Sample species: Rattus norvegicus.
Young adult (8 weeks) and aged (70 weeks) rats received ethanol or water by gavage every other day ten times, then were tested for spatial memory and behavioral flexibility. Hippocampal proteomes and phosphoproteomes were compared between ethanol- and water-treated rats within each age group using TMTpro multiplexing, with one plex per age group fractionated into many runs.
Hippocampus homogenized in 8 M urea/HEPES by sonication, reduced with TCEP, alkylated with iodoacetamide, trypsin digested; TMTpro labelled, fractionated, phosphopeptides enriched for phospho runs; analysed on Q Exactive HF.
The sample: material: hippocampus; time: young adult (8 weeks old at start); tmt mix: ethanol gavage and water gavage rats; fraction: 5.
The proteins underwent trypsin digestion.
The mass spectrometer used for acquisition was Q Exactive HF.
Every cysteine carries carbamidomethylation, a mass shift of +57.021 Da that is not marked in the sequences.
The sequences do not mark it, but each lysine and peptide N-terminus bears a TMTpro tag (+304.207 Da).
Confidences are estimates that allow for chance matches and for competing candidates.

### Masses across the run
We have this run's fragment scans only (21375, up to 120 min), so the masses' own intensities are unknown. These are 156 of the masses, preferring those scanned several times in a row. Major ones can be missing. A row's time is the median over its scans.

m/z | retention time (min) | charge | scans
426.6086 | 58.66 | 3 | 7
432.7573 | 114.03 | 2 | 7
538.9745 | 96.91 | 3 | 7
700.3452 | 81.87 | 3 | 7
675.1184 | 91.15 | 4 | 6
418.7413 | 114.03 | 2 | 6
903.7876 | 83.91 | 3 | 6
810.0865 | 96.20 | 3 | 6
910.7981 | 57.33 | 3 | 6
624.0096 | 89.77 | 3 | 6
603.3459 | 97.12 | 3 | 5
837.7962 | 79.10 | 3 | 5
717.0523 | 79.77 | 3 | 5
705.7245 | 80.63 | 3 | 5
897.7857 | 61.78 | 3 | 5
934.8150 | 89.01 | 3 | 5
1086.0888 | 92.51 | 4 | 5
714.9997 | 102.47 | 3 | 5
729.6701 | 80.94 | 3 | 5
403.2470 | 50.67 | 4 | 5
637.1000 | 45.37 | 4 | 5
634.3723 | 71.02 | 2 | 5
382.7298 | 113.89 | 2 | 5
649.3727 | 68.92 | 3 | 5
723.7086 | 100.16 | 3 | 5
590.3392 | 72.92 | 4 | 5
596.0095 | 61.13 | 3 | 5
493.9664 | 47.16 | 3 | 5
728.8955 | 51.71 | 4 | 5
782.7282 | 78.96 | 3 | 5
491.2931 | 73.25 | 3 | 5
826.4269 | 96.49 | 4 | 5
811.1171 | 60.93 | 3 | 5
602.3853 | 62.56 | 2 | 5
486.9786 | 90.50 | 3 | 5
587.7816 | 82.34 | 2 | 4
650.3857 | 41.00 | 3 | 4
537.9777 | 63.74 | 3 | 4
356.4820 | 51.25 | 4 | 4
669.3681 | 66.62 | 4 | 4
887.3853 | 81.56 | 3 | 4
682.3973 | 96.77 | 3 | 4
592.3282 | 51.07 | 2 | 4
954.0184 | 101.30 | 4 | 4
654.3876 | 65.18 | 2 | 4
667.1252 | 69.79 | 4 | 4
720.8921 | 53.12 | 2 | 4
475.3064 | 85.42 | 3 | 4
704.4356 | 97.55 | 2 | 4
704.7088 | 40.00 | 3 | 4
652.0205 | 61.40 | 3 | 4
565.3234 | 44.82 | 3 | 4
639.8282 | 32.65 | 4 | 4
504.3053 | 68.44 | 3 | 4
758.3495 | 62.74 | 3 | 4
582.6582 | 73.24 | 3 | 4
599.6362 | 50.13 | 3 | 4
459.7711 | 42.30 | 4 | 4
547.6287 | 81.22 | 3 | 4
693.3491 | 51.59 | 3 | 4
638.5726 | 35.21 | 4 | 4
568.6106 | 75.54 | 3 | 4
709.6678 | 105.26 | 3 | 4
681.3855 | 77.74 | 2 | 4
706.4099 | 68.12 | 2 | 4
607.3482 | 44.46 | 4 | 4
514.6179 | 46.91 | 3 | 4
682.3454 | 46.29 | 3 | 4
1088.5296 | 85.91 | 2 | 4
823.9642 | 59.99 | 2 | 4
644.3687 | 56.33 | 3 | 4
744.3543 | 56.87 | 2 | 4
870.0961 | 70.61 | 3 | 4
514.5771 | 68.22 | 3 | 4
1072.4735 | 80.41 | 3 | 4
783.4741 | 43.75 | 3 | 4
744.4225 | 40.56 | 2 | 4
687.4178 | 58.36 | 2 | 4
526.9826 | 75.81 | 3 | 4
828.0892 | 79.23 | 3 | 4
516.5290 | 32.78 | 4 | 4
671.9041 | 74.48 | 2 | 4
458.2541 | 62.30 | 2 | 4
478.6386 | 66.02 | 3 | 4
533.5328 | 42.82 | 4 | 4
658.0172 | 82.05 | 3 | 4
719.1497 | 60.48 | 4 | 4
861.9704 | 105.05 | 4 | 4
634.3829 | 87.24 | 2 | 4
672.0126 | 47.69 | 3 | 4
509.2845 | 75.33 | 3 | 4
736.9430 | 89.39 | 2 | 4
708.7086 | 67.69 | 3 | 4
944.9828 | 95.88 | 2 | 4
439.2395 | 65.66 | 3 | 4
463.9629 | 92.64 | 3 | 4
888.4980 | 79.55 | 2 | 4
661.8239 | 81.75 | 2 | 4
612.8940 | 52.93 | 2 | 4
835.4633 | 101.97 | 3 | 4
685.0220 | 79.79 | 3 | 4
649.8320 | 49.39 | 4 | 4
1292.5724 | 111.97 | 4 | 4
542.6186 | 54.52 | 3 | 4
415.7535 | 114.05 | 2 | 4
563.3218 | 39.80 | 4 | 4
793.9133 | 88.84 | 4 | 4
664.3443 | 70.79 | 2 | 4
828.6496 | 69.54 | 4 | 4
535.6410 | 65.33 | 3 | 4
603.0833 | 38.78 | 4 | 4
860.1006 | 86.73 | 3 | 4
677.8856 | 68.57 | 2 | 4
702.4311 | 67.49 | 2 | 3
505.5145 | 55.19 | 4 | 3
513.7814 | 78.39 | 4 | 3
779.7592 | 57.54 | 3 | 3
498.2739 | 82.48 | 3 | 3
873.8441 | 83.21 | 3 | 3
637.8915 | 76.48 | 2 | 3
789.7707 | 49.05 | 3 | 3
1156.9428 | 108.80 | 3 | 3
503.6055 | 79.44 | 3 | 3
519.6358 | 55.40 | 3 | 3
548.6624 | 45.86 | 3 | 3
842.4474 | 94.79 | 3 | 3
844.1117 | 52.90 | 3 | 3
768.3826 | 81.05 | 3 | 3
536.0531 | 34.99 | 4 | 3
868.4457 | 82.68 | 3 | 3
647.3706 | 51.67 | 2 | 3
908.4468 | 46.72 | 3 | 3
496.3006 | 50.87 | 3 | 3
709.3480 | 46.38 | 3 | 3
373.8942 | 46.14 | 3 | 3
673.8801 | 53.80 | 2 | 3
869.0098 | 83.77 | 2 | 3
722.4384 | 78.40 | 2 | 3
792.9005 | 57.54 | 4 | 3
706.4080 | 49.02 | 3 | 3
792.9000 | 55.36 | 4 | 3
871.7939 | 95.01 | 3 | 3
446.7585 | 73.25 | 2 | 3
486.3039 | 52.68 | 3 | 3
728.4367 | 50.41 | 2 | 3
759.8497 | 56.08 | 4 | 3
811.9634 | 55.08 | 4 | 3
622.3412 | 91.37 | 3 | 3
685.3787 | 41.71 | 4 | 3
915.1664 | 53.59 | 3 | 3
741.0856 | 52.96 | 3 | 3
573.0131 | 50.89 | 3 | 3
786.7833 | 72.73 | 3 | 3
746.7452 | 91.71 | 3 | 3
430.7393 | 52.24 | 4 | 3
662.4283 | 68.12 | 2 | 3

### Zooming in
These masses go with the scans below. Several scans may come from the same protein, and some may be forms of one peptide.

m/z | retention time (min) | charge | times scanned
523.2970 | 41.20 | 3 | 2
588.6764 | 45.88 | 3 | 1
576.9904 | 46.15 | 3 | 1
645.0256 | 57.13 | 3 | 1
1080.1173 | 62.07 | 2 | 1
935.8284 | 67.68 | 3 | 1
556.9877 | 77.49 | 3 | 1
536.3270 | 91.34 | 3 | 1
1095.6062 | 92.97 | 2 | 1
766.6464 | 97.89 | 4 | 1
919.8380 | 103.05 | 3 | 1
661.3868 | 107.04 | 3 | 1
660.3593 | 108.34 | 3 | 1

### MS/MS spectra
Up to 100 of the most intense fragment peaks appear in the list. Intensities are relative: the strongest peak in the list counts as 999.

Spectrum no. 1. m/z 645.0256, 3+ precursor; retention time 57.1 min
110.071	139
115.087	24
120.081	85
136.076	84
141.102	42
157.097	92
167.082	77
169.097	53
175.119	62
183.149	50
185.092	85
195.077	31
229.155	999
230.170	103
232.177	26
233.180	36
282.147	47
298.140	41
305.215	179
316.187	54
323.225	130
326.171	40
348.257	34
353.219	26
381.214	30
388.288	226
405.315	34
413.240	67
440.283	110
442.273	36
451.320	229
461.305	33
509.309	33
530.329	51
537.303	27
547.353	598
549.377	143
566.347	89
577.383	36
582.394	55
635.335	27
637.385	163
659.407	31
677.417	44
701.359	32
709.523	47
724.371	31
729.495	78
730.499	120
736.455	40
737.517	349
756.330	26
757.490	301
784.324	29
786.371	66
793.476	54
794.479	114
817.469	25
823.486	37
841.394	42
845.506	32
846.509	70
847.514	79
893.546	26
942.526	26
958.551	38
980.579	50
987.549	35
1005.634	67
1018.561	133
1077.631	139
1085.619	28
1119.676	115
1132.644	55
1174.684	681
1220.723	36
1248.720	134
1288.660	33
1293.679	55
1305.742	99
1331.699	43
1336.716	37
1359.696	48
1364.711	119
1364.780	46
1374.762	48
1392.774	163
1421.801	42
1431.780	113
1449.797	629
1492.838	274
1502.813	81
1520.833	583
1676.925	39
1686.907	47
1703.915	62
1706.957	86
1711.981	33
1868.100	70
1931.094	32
Proposed sequence: KPGNNEGSGAPSPL, probability 99%
Fragment matches: y2 = 229.16, int PSP = 282.15, tag ion = 305.22, y3 = 316.19, y4 = 413.24, a1 = 709.52, b1 = 737.52, b4 = 1005.63, b5 = 1119.68, a6 = 1220.72, b6 = 1248.72, b7 = 1305.74, a8 = 1364.78, b8-H2O = 1374.76, b8 = 1392.77, a9 = 1421.80, b9-H2O = 1431.78, b9 = 1449.80, a10 = 1492.84, b10-H2O = 1502.81, b10 = 1520.83, b12-H2O = 1686.91

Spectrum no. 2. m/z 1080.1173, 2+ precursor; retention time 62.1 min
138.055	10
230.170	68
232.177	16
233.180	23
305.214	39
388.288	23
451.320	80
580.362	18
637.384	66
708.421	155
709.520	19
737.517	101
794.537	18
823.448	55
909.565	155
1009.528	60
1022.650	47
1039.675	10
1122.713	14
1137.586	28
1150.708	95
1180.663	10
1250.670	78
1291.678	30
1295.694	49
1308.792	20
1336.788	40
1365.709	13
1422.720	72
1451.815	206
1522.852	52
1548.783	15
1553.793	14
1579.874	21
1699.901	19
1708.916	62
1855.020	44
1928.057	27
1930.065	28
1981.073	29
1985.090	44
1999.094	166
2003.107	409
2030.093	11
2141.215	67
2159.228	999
Proposed sequence: KGDLQWN(+0.98)AGEK, probability 99%
Fragment matches: tag ion = 305.21, y1 = 451.32, y2 = 580.36, y3 = 637.38, y4 = 708.42, a1 = 709.52, b1 = 737.52, b2 = 794.54, y5 = 823.45, b3 = 909.57, y6 = 1009.53, b4 = 1022.65, a5 = 1122.71, y7 = 1137.59, b5 = 1150.71, y8 = 1250.67, a6 = 1308.79, b6 = 1336.79, y9 = 1365.71, y10 = 1422.72, b7 = 1451.82, b8 = 1522.85, b9 = 1579.87, b10 = 1708.92, parent = 2159.23

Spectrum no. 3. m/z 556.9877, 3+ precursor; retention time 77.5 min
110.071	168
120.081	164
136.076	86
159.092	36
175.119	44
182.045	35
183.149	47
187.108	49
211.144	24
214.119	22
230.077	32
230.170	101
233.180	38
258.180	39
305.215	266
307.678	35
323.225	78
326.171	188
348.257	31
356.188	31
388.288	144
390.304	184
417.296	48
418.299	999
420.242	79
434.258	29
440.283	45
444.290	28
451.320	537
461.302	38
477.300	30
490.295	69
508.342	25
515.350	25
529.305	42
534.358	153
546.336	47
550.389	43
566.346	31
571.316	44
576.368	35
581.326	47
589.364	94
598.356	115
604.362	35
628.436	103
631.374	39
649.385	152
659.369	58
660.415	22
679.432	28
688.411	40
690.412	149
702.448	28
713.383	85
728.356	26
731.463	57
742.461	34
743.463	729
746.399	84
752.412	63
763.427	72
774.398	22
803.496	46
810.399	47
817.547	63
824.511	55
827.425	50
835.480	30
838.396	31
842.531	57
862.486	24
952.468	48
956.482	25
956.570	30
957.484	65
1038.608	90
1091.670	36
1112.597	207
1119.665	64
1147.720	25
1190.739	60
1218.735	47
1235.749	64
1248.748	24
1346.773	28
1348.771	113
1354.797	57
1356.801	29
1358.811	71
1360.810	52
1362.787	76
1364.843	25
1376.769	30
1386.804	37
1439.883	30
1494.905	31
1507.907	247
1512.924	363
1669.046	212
Proposed sequence: IPLDVNDM(+15.99)K, probability 99%
Fragment matches: tag ion = 305.22, int PLD = 326.17, a1 = 390.30, b1 = 418.30, y1 = 451.32, b2 = 515.35, y2-CH4SO = 534.36, y2-NH3 = 581.33, y2 = 598.36, b3 = 628.44, y3-CH4SO = 649.39, y3 = 713.38, b4 = 743.46, y4-CH4SO = 763.43, y4-NH3 = 810.40, y4 = 827.43, b5 = 842.53, b6 = 956.57

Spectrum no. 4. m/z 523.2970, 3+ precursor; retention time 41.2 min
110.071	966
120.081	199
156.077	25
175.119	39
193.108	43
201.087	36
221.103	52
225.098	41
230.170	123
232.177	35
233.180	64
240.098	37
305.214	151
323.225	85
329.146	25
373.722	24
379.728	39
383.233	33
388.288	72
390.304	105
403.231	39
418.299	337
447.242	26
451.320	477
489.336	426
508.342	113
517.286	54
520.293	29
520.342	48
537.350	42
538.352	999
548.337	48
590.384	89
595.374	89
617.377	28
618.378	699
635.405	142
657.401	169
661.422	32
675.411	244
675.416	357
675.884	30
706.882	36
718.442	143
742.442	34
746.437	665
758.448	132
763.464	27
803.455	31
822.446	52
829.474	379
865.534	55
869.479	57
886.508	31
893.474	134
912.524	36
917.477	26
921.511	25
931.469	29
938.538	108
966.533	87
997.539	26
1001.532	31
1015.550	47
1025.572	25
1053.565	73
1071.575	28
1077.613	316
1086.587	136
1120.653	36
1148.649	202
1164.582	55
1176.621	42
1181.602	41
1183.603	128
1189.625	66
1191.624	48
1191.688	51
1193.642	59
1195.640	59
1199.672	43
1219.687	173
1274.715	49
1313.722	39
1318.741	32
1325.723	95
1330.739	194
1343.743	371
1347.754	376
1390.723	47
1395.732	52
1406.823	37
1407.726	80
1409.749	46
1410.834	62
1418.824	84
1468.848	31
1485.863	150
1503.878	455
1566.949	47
Proposed sequence: IAEQM(+15.99)HSK, probability 99%
Fragment matches: immonium H = 110.07, int AE = 201.09, int HS = 225.10, tag ion = 305.21, int AEQ = 329.15, a1 = 390.30, b1 = 418.30, y1 = 451.32, b2 = 489.34, y2-H2O = 520.34, y2 = 538.35, a3 = 590.38, b3 = 618.38, y3-H2O = 657.40, y3 = 675.41, a4 = 718.44, b4 = 746.44, y4-CH4SO = 758.45, y4 = 822.45, b5-CH4SO = 829.47, y5-CH4SO = 886.51, b5 = 893.47, b6-CH4SO = 966.53, y6-CH4SO = 1015.55, b7-CH4SO = 1053.57, y7-CH4SO = 1086.59

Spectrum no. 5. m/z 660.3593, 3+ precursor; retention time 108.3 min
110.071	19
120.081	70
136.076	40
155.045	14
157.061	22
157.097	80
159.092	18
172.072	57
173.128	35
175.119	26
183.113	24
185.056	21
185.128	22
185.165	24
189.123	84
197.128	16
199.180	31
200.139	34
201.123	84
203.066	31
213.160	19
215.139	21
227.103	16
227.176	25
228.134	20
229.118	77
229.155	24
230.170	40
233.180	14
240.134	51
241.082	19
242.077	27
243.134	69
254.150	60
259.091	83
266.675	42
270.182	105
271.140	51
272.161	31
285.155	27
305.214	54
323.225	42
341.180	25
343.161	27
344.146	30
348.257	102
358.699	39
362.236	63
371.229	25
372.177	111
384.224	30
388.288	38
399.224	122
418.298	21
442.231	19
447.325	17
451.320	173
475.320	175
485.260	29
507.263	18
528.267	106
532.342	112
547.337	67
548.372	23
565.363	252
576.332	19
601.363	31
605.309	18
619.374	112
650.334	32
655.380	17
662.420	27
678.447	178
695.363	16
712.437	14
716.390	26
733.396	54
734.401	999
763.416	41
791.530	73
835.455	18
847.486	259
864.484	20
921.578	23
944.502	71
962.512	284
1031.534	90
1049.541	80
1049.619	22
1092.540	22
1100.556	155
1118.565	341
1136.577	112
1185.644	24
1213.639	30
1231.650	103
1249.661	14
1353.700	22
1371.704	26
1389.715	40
Proposed sequence: GLGSDLDSSLASLVGNLG, probability 99%
Fragment matches: int VG = 157.10, int GN = 172.07, int SL-CO = 173.13, int SL-H2O = 183.11, int SD-H2O = 185.06, int LA = 185.13, int LV-CO = 185.17, y2 = 189.12, int NL-CO = 200.14, int SL = 201.12, int SD = 203.07, int LV = 213.16, int NL = 228.13, int DL = 229.12, int SLA-H2O = 254.15, int LVG = 270.18, int VGN = 271.14, int SLA = 272.16, y3-H2O = 285.16, tag ion = 305.21, y4-NH3 = 343.16, int DLD = 344.15, b1 = 362.24, int ASLV = 371.23, int LVGN = 384.22, y5-NH3 = 442.23, a2 = 447.33, b2 = 475.32, b3 = 532.34, b4-H2O = 601.36, b4 = 619.37, b5-H2O = 716.39, b5 = 734.40, b6 = 847.49, b7-H2O = 944.50, b7 = 962.51, b8-H2O = 1031.53, b8 = 1049.54, b9-H2O = 1118.57, b9 = 1136.58, b10-H2O = 1231.65, b10 = 1249.66, b12-H2O = 1389.72

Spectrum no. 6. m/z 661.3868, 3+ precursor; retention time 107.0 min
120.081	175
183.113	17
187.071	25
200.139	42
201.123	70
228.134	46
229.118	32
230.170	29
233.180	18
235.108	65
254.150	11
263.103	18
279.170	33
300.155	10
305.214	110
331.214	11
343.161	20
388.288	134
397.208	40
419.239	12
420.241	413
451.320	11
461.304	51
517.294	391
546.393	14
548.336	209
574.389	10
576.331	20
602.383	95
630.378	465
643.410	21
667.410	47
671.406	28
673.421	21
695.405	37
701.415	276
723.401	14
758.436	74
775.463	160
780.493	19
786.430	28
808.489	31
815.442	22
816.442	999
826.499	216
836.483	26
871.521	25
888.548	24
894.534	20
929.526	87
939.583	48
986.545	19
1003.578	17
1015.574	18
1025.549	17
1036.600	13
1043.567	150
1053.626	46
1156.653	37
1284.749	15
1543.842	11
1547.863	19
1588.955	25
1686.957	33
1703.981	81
Proposed sequence: DPLADLNIKDFL, probability 99%
Fragment matches: immonium F = 120.08, int AD = 187.07, int LN-CO = 200.14, int DL-CO = 201.12, int LN = 228.13, int DL = 229.12, int DF-CO = 235.11, int DF = 263.10, y2 = 279.17, int LAD = 300.16, tag ion = 305.21, int DLN = 343.16, int PLAD = 397.21, b1 = 420.24, b2 = 517.29, int IK = 546.39, int KD = 548.34, a3 = 602.38, b3 = 630.38, a4 = 673.42, int KDF = 695.41, b4 = 701.42, int NIKD = 775.46, y4-H2O = 808.49, b5 = 816.44, y4 = 826.50, b6 = 929.53, y5 = 939.58, a7 = 1015.57, y6-NH3 = 1036.60, b7 = 1043.57, y6 = 1053.63, b8 = 1156.65, b9 = 1588.96, b10-NH3 = 1686.96, b10 = 1703.98

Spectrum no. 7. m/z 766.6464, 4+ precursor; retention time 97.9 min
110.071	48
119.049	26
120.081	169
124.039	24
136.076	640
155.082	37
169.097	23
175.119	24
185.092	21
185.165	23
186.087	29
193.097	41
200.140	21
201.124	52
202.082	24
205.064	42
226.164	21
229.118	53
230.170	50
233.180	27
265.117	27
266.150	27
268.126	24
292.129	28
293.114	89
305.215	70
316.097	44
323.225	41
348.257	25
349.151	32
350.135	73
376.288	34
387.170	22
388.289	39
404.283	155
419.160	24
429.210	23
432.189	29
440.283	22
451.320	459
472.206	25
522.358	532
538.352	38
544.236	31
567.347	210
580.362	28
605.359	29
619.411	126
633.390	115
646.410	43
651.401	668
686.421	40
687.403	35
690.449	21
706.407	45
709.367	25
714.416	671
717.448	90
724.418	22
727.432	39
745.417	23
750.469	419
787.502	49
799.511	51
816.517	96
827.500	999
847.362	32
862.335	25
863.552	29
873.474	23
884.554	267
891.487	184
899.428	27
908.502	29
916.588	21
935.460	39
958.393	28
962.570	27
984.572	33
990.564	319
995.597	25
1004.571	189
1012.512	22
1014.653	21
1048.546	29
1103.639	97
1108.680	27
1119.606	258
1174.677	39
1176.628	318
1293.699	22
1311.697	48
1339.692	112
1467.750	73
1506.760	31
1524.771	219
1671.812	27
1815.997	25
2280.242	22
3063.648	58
Proposed sequence: VYFIYEGYQGM(+15.99)VDGGSNIVEAK, probability 99%
Fragment matches: immonium F = 120.08, immonium Y = 136.08, int QG = 186.09, int VE-CO = 201.12, int SN = 202.08, int GM(+15.99) = 205.06, y1²⁺ = 226.16, int VE = 229.12, int YE-CO = 265.12, int YQ = 292.13, int YE = 293.11, tag ion = 305.22, int GYQ = 349.15, int YEG = 350.14, a1 = 376.29, b1 = 404.28, int GM(+15.99)VD = 419.16, int QGM(+15.99)V = 432.19, y1 = 451.32, y2 = 522.36, b2 = 567.35, y3-H2O = 633.39, y3 = 651.40, a3 = 686.42, b3 = 714.42, y4 = 750.47, b4 = 827.50, y5 = 863.55, a5 = 962.57, b5 = 990.56, y8-H2O = 1103.64, b6 = 1119.61, b7 = 1176.63, y10 = 1293.70, a8 = 1311.70, b8 = 1339.69, b9 = 1467.75, b10-H2O = 1506.76, b10 = 1524.77, b11 = 1671.81

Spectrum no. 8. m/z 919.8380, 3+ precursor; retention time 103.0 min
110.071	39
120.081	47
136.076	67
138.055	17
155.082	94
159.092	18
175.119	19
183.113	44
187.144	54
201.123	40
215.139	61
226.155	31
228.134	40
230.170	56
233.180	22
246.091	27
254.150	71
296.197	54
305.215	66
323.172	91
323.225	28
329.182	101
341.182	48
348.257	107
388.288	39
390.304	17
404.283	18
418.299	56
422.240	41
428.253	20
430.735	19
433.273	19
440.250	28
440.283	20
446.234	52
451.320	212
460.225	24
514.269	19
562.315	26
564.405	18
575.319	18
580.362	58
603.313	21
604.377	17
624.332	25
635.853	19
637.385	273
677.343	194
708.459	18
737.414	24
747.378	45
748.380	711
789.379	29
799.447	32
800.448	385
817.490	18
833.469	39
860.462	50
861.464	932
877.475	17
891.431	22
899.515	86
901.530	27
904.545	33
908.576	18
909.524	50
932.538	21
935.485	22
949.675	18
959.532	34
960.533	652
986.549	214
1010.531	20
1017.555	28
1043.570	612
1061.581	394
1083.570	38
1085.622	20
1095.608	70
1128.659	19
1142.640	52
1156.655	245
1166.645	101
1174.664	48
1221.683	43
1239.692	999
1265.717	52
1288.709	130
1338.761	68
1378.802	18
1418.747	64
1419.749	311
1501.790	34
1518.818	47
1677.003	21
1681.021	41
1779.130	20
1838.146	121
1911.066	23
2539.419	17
Proposed sequence: GAEDALVTLNMVPGVSVYGEK, probability 99%
Fragment matches: immonium Y = 136.08, int PG = 155.08, int VT-H2O = 183.11, int TL-CO = 187.14, int VT = 201.12, int TL = 215.14, int LN = 228.13, int NM = 246.09, int VPG = 254.15, tag ion = 305.22, int TLN = 329.18, int PGVS = 341.18, int VTLN = 428.25, b2 = 433.27, int PGVSV = 440.25, y1 = 451.32, int TLNM = 460.23, b3 = 562.32, y2 = 580.36, int PGVSVY = 603.31, y3 = 637.39, b4 = 677.34, b5 = 748.38, y4 = 800.45, a6 = 833.47, b6 = 861.46, y5 = 899.52, a7 = 932.54, b7 = 960.53, y6 = 986.55, b8-H2O = 1043.57, b8 = 1061.58, y7 = 1085.62, y8 = 1142.64, b9-H2O = 1156.66, b9 = 1174.66, y9-H2O = 1221.68, y9 = 1239.69, b10 = 1288.71, y10 = 1338.76, b11 = 1419.75, b12-NH3 = 1501.79, b12 = 1518.82

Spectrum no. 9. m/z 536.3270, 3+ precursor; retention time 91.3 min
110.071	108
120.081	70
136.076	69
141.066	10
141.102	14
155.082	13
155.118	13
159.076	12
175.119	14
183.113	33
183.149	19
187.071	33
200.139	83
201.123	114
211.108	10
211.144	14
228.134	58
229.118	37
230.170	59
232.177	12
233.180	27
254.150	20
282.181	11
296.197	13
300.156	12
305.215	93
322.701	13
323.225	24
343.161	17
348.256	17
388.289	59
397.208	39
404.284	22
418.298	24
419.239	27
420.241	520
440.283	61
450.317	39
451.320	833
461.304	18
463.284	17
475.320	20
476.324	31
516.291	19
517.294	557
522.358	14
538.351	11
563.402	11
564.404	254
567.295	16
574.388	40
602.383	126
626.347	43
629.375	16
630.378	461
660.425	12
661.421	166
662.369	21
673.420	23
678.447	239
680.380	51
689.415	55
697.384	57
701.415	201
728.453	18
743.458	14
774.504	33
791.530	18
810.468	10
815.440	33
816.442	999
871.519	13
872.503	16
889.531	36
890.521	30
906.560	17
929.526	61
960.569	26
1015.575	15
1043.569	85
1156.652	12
Relative to scan 6, this peptide measures about 375.18 Da lighter. Shared peaks include that scan's b1, b2, b3, b4, b5, b6, b7 and b8. Moved by the same mass: that scan's y4 to 451.32 (y1 here), y5 to 564.40 (y2 here), y6 to 678.45 (y3 here).
Proposed sequence: DPLADLNIK, probability 99%
Fragment matches: int AD-CO = 159.08, int PL-CO = 183.15, int AD = 187.07, int LN-CO = 200.14, int DL-CO = 201.12, int PL = 211.14, int LN = 228.13, int DL = 229.12, int PLA = 282.18, int LAD = 300.16, tag ion = 305.22, int DLN = 343.16, int PLAD = 397.21, b1 = 420.24, y1 = 451.32, b2 = 517.29, y2 = 564.40, a3 = 602.38, b3 = 630.38, y3-NH3 = 661.42, a4 = 673.42, y3 = 678.45, b4 = 701.42, y4-NH3 = 774.50, y4 = 791.53, b5 = 816.44, y5-NH3 = 889.53, y5 = 906.56, b6 = 929.53, y6-NH3 = 960.57, a7 = 1015.58, b7 = 1043.57, b8 = 1156.65

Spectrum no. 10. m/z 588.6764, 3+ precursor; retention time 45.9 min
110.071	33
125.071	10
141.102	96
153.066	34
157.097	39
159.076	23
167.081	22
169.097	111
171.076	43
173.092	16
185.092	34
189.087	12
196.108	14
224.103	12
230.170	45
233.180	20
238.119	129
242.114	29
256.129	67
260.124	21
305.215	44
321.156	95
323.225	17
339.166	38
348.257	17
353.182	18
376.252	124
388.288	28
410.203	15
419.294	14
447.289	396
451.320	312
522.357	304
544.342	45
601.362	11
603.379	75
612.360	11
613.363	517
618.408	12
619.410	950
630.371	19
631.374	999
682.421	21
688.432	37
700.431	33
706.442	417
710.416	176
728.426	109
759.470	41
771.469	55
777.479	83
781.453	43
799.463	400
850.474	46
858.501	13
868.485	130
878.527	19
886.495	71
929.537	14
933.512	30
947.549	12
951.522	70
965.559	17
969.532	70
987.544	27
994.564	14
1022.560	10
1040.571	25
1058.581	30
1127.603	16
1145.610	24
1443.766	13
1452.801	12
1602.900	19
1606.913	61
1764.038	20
Proposed sequence: AAPSPASTASPAK, probability 99%
Fragment matches: int AP-CO = 141.10, int PS-CO = 157.10, int AS = 159.08, int PS-H2O = 167.08, int AP = 169.10, int ST-H2O = 171.08, int TA = 173.09, int PS = 185.09, int ST = 189.09, int APS-H2O = 238.12, int AST-H2O = 242.11, int APS = 256.13, int AST = 260.12, tag ion = 305.22, a1 = 348.26, int APSP = 353.18, b1 = 376.25, a2 = 419.29, b2 = 447.29, y1 = 451.32, y2 = 522.36, b3 = 544.34, a4 = 603.38, b4-H2O = 613.36, y3 = 619.41, b4 = 631.37, y4-H2O = 688.43, a5 = 700.43, y4 = 706.44, b5-H2O = 710.42, b5 = 728.43, y5-H2O = 759.47, a6 = 771.47, y5 = 777.48, b6-H2O = 781.45, b6 = 799.46, a7 = 858.50, b7-H2O = 868.49, y6 = 878.53, b7 = 886.50, y7-H2O = 947.55, y7 = 965.56, b8-H2O = 969.53, b8 = 987.54, b9-H2O = 1040.57, b9 = 1058.58, b10-H2O = 1127.60, b10 = 1145.61

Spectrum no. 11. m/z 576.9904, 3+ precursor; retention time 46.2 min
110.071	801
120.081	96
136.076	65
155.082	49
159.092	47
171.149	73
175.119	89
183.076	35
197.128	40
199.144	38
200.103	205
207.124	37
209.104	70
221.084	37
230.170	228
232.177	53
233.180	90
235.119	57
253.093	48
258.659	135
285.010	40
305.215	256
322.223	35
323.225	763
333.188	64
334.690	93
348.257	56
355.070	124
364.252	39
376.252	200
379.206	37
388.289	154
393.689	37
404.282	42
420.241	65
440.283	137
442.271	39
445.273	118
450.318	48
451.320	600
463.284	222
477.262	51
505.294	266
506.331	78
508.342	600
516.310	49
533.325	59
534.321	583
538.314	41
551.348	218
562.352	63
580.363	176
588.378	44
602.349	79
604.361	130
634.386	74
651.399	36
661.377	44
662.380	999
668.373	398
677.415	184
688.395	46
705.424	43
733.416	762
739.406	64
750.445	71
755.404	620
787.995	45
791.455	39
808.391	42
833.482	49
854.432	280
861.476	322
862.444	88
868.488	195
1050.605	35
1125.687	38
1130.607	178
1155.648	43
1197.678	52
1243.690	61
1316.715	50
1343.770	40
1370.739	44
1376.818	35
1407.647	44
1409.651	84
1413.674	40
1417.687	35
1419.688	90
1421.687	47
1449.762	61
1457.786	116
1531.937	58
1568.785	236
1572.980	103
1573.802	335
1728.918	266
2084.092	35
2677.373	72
Proposed sequence: ASAQAQLSCGK, probability 99%
Fragment matches: int AQ = 200.10, tag ion = 305.22, y3²⁺ = 334.69, a1 = 348.26, b1 = 376.25, b2-H2O = 445.27, y1 = 451.32, b2 = 463.28, a3 = 506.33, y2 = 508.34, b3-H2O = 516.31, b3 = 534.32, a4 = 634.39, b4 = 662.38, y3 = 668.37, a5 = 705.42, b5 = 733.42, y4 = 755.40, a6 = 833.48, b6 = 861.48, y5 = 868.49

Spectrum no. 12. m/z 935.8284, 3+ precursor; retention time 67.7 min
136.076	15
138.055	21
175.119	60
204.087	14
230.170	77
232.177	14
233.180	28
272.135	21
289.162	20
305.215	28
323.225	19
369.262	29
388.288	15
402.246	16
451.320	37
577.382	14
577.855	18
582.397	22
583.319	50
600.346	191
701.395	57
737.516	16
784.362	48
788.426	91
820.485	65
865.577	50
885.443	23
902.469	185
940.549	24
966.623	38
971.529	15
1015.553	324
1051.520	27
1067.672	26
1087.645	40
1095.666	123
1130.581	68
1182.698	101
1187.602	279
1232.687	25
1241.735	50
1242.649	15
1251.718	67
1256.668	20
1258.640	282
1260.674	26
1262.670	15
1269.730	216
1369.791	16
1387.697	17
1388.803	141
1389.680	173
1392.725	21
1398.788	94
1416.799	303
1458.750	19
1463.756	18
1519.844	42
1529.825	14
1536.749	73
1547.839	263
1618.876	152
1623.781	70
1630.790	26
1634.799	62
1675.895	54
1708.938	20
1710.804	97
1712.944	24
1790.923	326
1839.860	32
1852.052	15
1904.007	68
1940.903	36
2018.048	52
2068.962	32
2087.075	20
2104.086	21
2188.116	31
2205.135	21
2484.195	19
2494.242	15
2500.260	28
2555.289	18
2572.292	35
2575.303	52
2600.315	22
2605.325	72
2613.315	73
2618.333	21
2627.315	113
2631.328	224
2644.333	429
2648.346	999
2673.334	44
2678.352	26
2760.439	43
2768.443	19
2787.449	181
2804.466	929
Proposed sequence: KQTESSFMAGDINSTPTLNR, probability 99%
Fragment matches: y1 = 175.12, y2-NH3 = 272.14, y2 = 289.16, tag ion = 305.22, b1²⁺ = 369.26, y3 = 402.25, y5-NH3 = 583.32, y5 = 600.35, y6 = 701.40, b1 = 737.52, y7 = 788.43, b2 = 865.58, y8-NH3 = 885.44, y8 = 902.47, b3 = 966.62, y9 = 1015.55, a4 = 1067.67, b4 = 1095.67, y10 = 1130.58, b5 = 1182.70, y11 = 1187.60, a6 = 1241.74, b6-H2O = 1251.72, y12 = 1258.64, b6 = 1269.73, a7 = 1388.80, y13 = 1389.68, b7-H2O = 1398.79, b7 = 1416.80, a8 = 1519.84, b8-H2O = 1529.83, y14 = 1536.75, b8 = 1547.84, b9 = 1618.88, y15 = 1623.78, b10 = 1675.90, y16 = 1710.80, b11 = 1790.92, y17 = 1839.86, b12 = 1904.01, y18 = 1940.90, b13 = 2018.05, y19 = 2068.96, b14-H2O = 2087.08, b15-H2O = 2188.12

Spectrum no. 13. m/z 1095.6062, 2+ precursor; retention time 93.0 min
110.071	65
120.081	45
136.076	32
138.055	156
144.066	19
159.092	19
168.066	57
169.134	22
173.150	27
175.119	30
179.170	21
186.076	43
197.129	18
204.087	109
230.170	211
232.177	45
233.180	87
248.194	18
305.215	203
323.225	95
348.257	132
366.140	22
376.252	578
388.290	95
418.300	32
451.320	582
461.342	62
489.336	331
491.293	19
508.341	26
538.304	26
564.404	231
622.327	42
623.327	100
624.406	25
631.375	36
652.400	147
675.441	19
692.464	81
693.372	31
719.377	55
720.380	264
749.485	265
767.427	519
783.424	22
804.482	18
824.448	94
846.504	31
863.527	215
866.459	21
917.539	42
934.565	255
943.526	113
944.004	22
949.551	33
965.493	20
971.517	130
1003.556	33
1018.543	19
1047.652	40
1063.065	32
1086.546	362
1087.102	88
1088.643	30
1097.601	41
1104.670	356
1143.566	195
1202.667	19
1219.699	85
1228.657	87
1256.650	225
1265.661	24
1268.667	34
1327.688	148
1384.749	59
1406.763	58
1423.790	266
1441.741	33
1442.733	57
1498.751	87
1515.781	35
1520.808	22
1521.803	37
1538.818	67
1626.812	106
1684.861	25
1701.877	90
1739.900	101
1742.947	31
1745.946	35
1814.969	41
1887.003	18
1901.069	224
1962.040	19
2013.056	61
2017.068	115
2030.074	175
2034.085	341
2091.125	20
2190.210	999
Proposed sequence: AIYDGFDGLANGQIK, probability 99%
Fragment matches: immonium F = 120.08, immonium Y = 136.08, tag ion = 305.22, a1 = 348.26, b1 = 376.25, y1 = 451.32, a2 = 461.34, b2 = 489.34, y2 = 564.40, a3 = 624.41, b3 = 652.40, y3-NH3 = 675.44, y3 = 692.46, y4 = 749.49, b4 = 767.43, b5 = 824.45, y5-NH3 = 846.50, y5 = 863.53, y6-NH3 = 917.54, y6 = 934.57, a6 = 943.53, b6 = 971.52, y7 = 1047.65, b7 = 1086.55, parent-NH3²⁺ = 1087.10, y8 = 1104.67, b8 = 1143.57, y9-NH3 = 1202.67, y9 = 1219.70, a9 = 1228.66, b9 = 1256.65, b10 = 1327.69, y11-NH3 = 1406.76, y11 = 1423.79, b11 = 1441.74, b11+i = 1442.73, b12 = 1498.75, y12-H2O = 1520.81, y12-H2O+i = 1521.80, y12 = 1538.82, b13 = 1626.81, y13-NH3 = 1684.86, y13 = 1701.88, b14 = 1739.90, y14 = 1814.97, parent = 2190.21

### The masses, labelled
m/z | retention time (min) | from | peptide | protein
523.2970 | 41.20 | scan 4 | IAEQM(+15.99)HSK | Pfkp
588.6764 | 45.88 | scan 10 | AAPSPASTASPAK | Snap91
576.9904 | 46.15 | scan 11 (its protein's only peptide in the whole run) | ASAQAQLSCGK | Scube1 (rests on one peptide)
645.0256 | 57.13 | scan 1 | KPGNNEGSGAPSPL | Snap91
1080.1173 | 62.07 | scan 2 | KGDLQWN(+0.98)AGEK | Snap91
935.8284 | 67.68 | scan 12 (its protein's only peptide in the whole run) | KQTESSFMAGDINSTPTLNR | Adgrl1 (rests on one peptide)
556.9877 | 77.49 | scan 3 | IPLDVNDM(+15.99)K | Nfs1
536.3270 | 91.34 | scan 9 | DPLADLNIK | Snap91
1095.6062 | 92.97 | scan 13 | AIYDGFDGLANGQIK | Pfkp
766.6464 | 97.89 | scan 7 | VYFIYEGYQGM(+15.99)VDGGSNIVEAK | Pfkp
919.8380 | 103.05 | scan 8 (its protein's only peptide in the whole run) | GAEDALVTLNMVPGVSVYGEK | Fbll1 (rests on one peptide)
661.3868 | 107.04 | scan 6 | DPLADLNIKDFL | Snap91
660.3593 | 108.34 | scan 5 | GLGSDLDSSLASLVGNLG | Snap91

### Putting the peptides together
- Scans 1, 2, 5, 6, 9 and 10: 6 peptides of Clathrin coat assembly protein AP180 (Snap91, Q05140). These scans cover residues 289-302, 637-649, 764-781, 789-799 and 904-915 of its 915 residues.
- Scans 4, 7 and 13: 3 peptides of ATP-dependent 6-phosphofructokinase, platelet type (Pfkp, P47860). These scans cover residues 57-78, 445-459 and 491-498 of its 788 residues.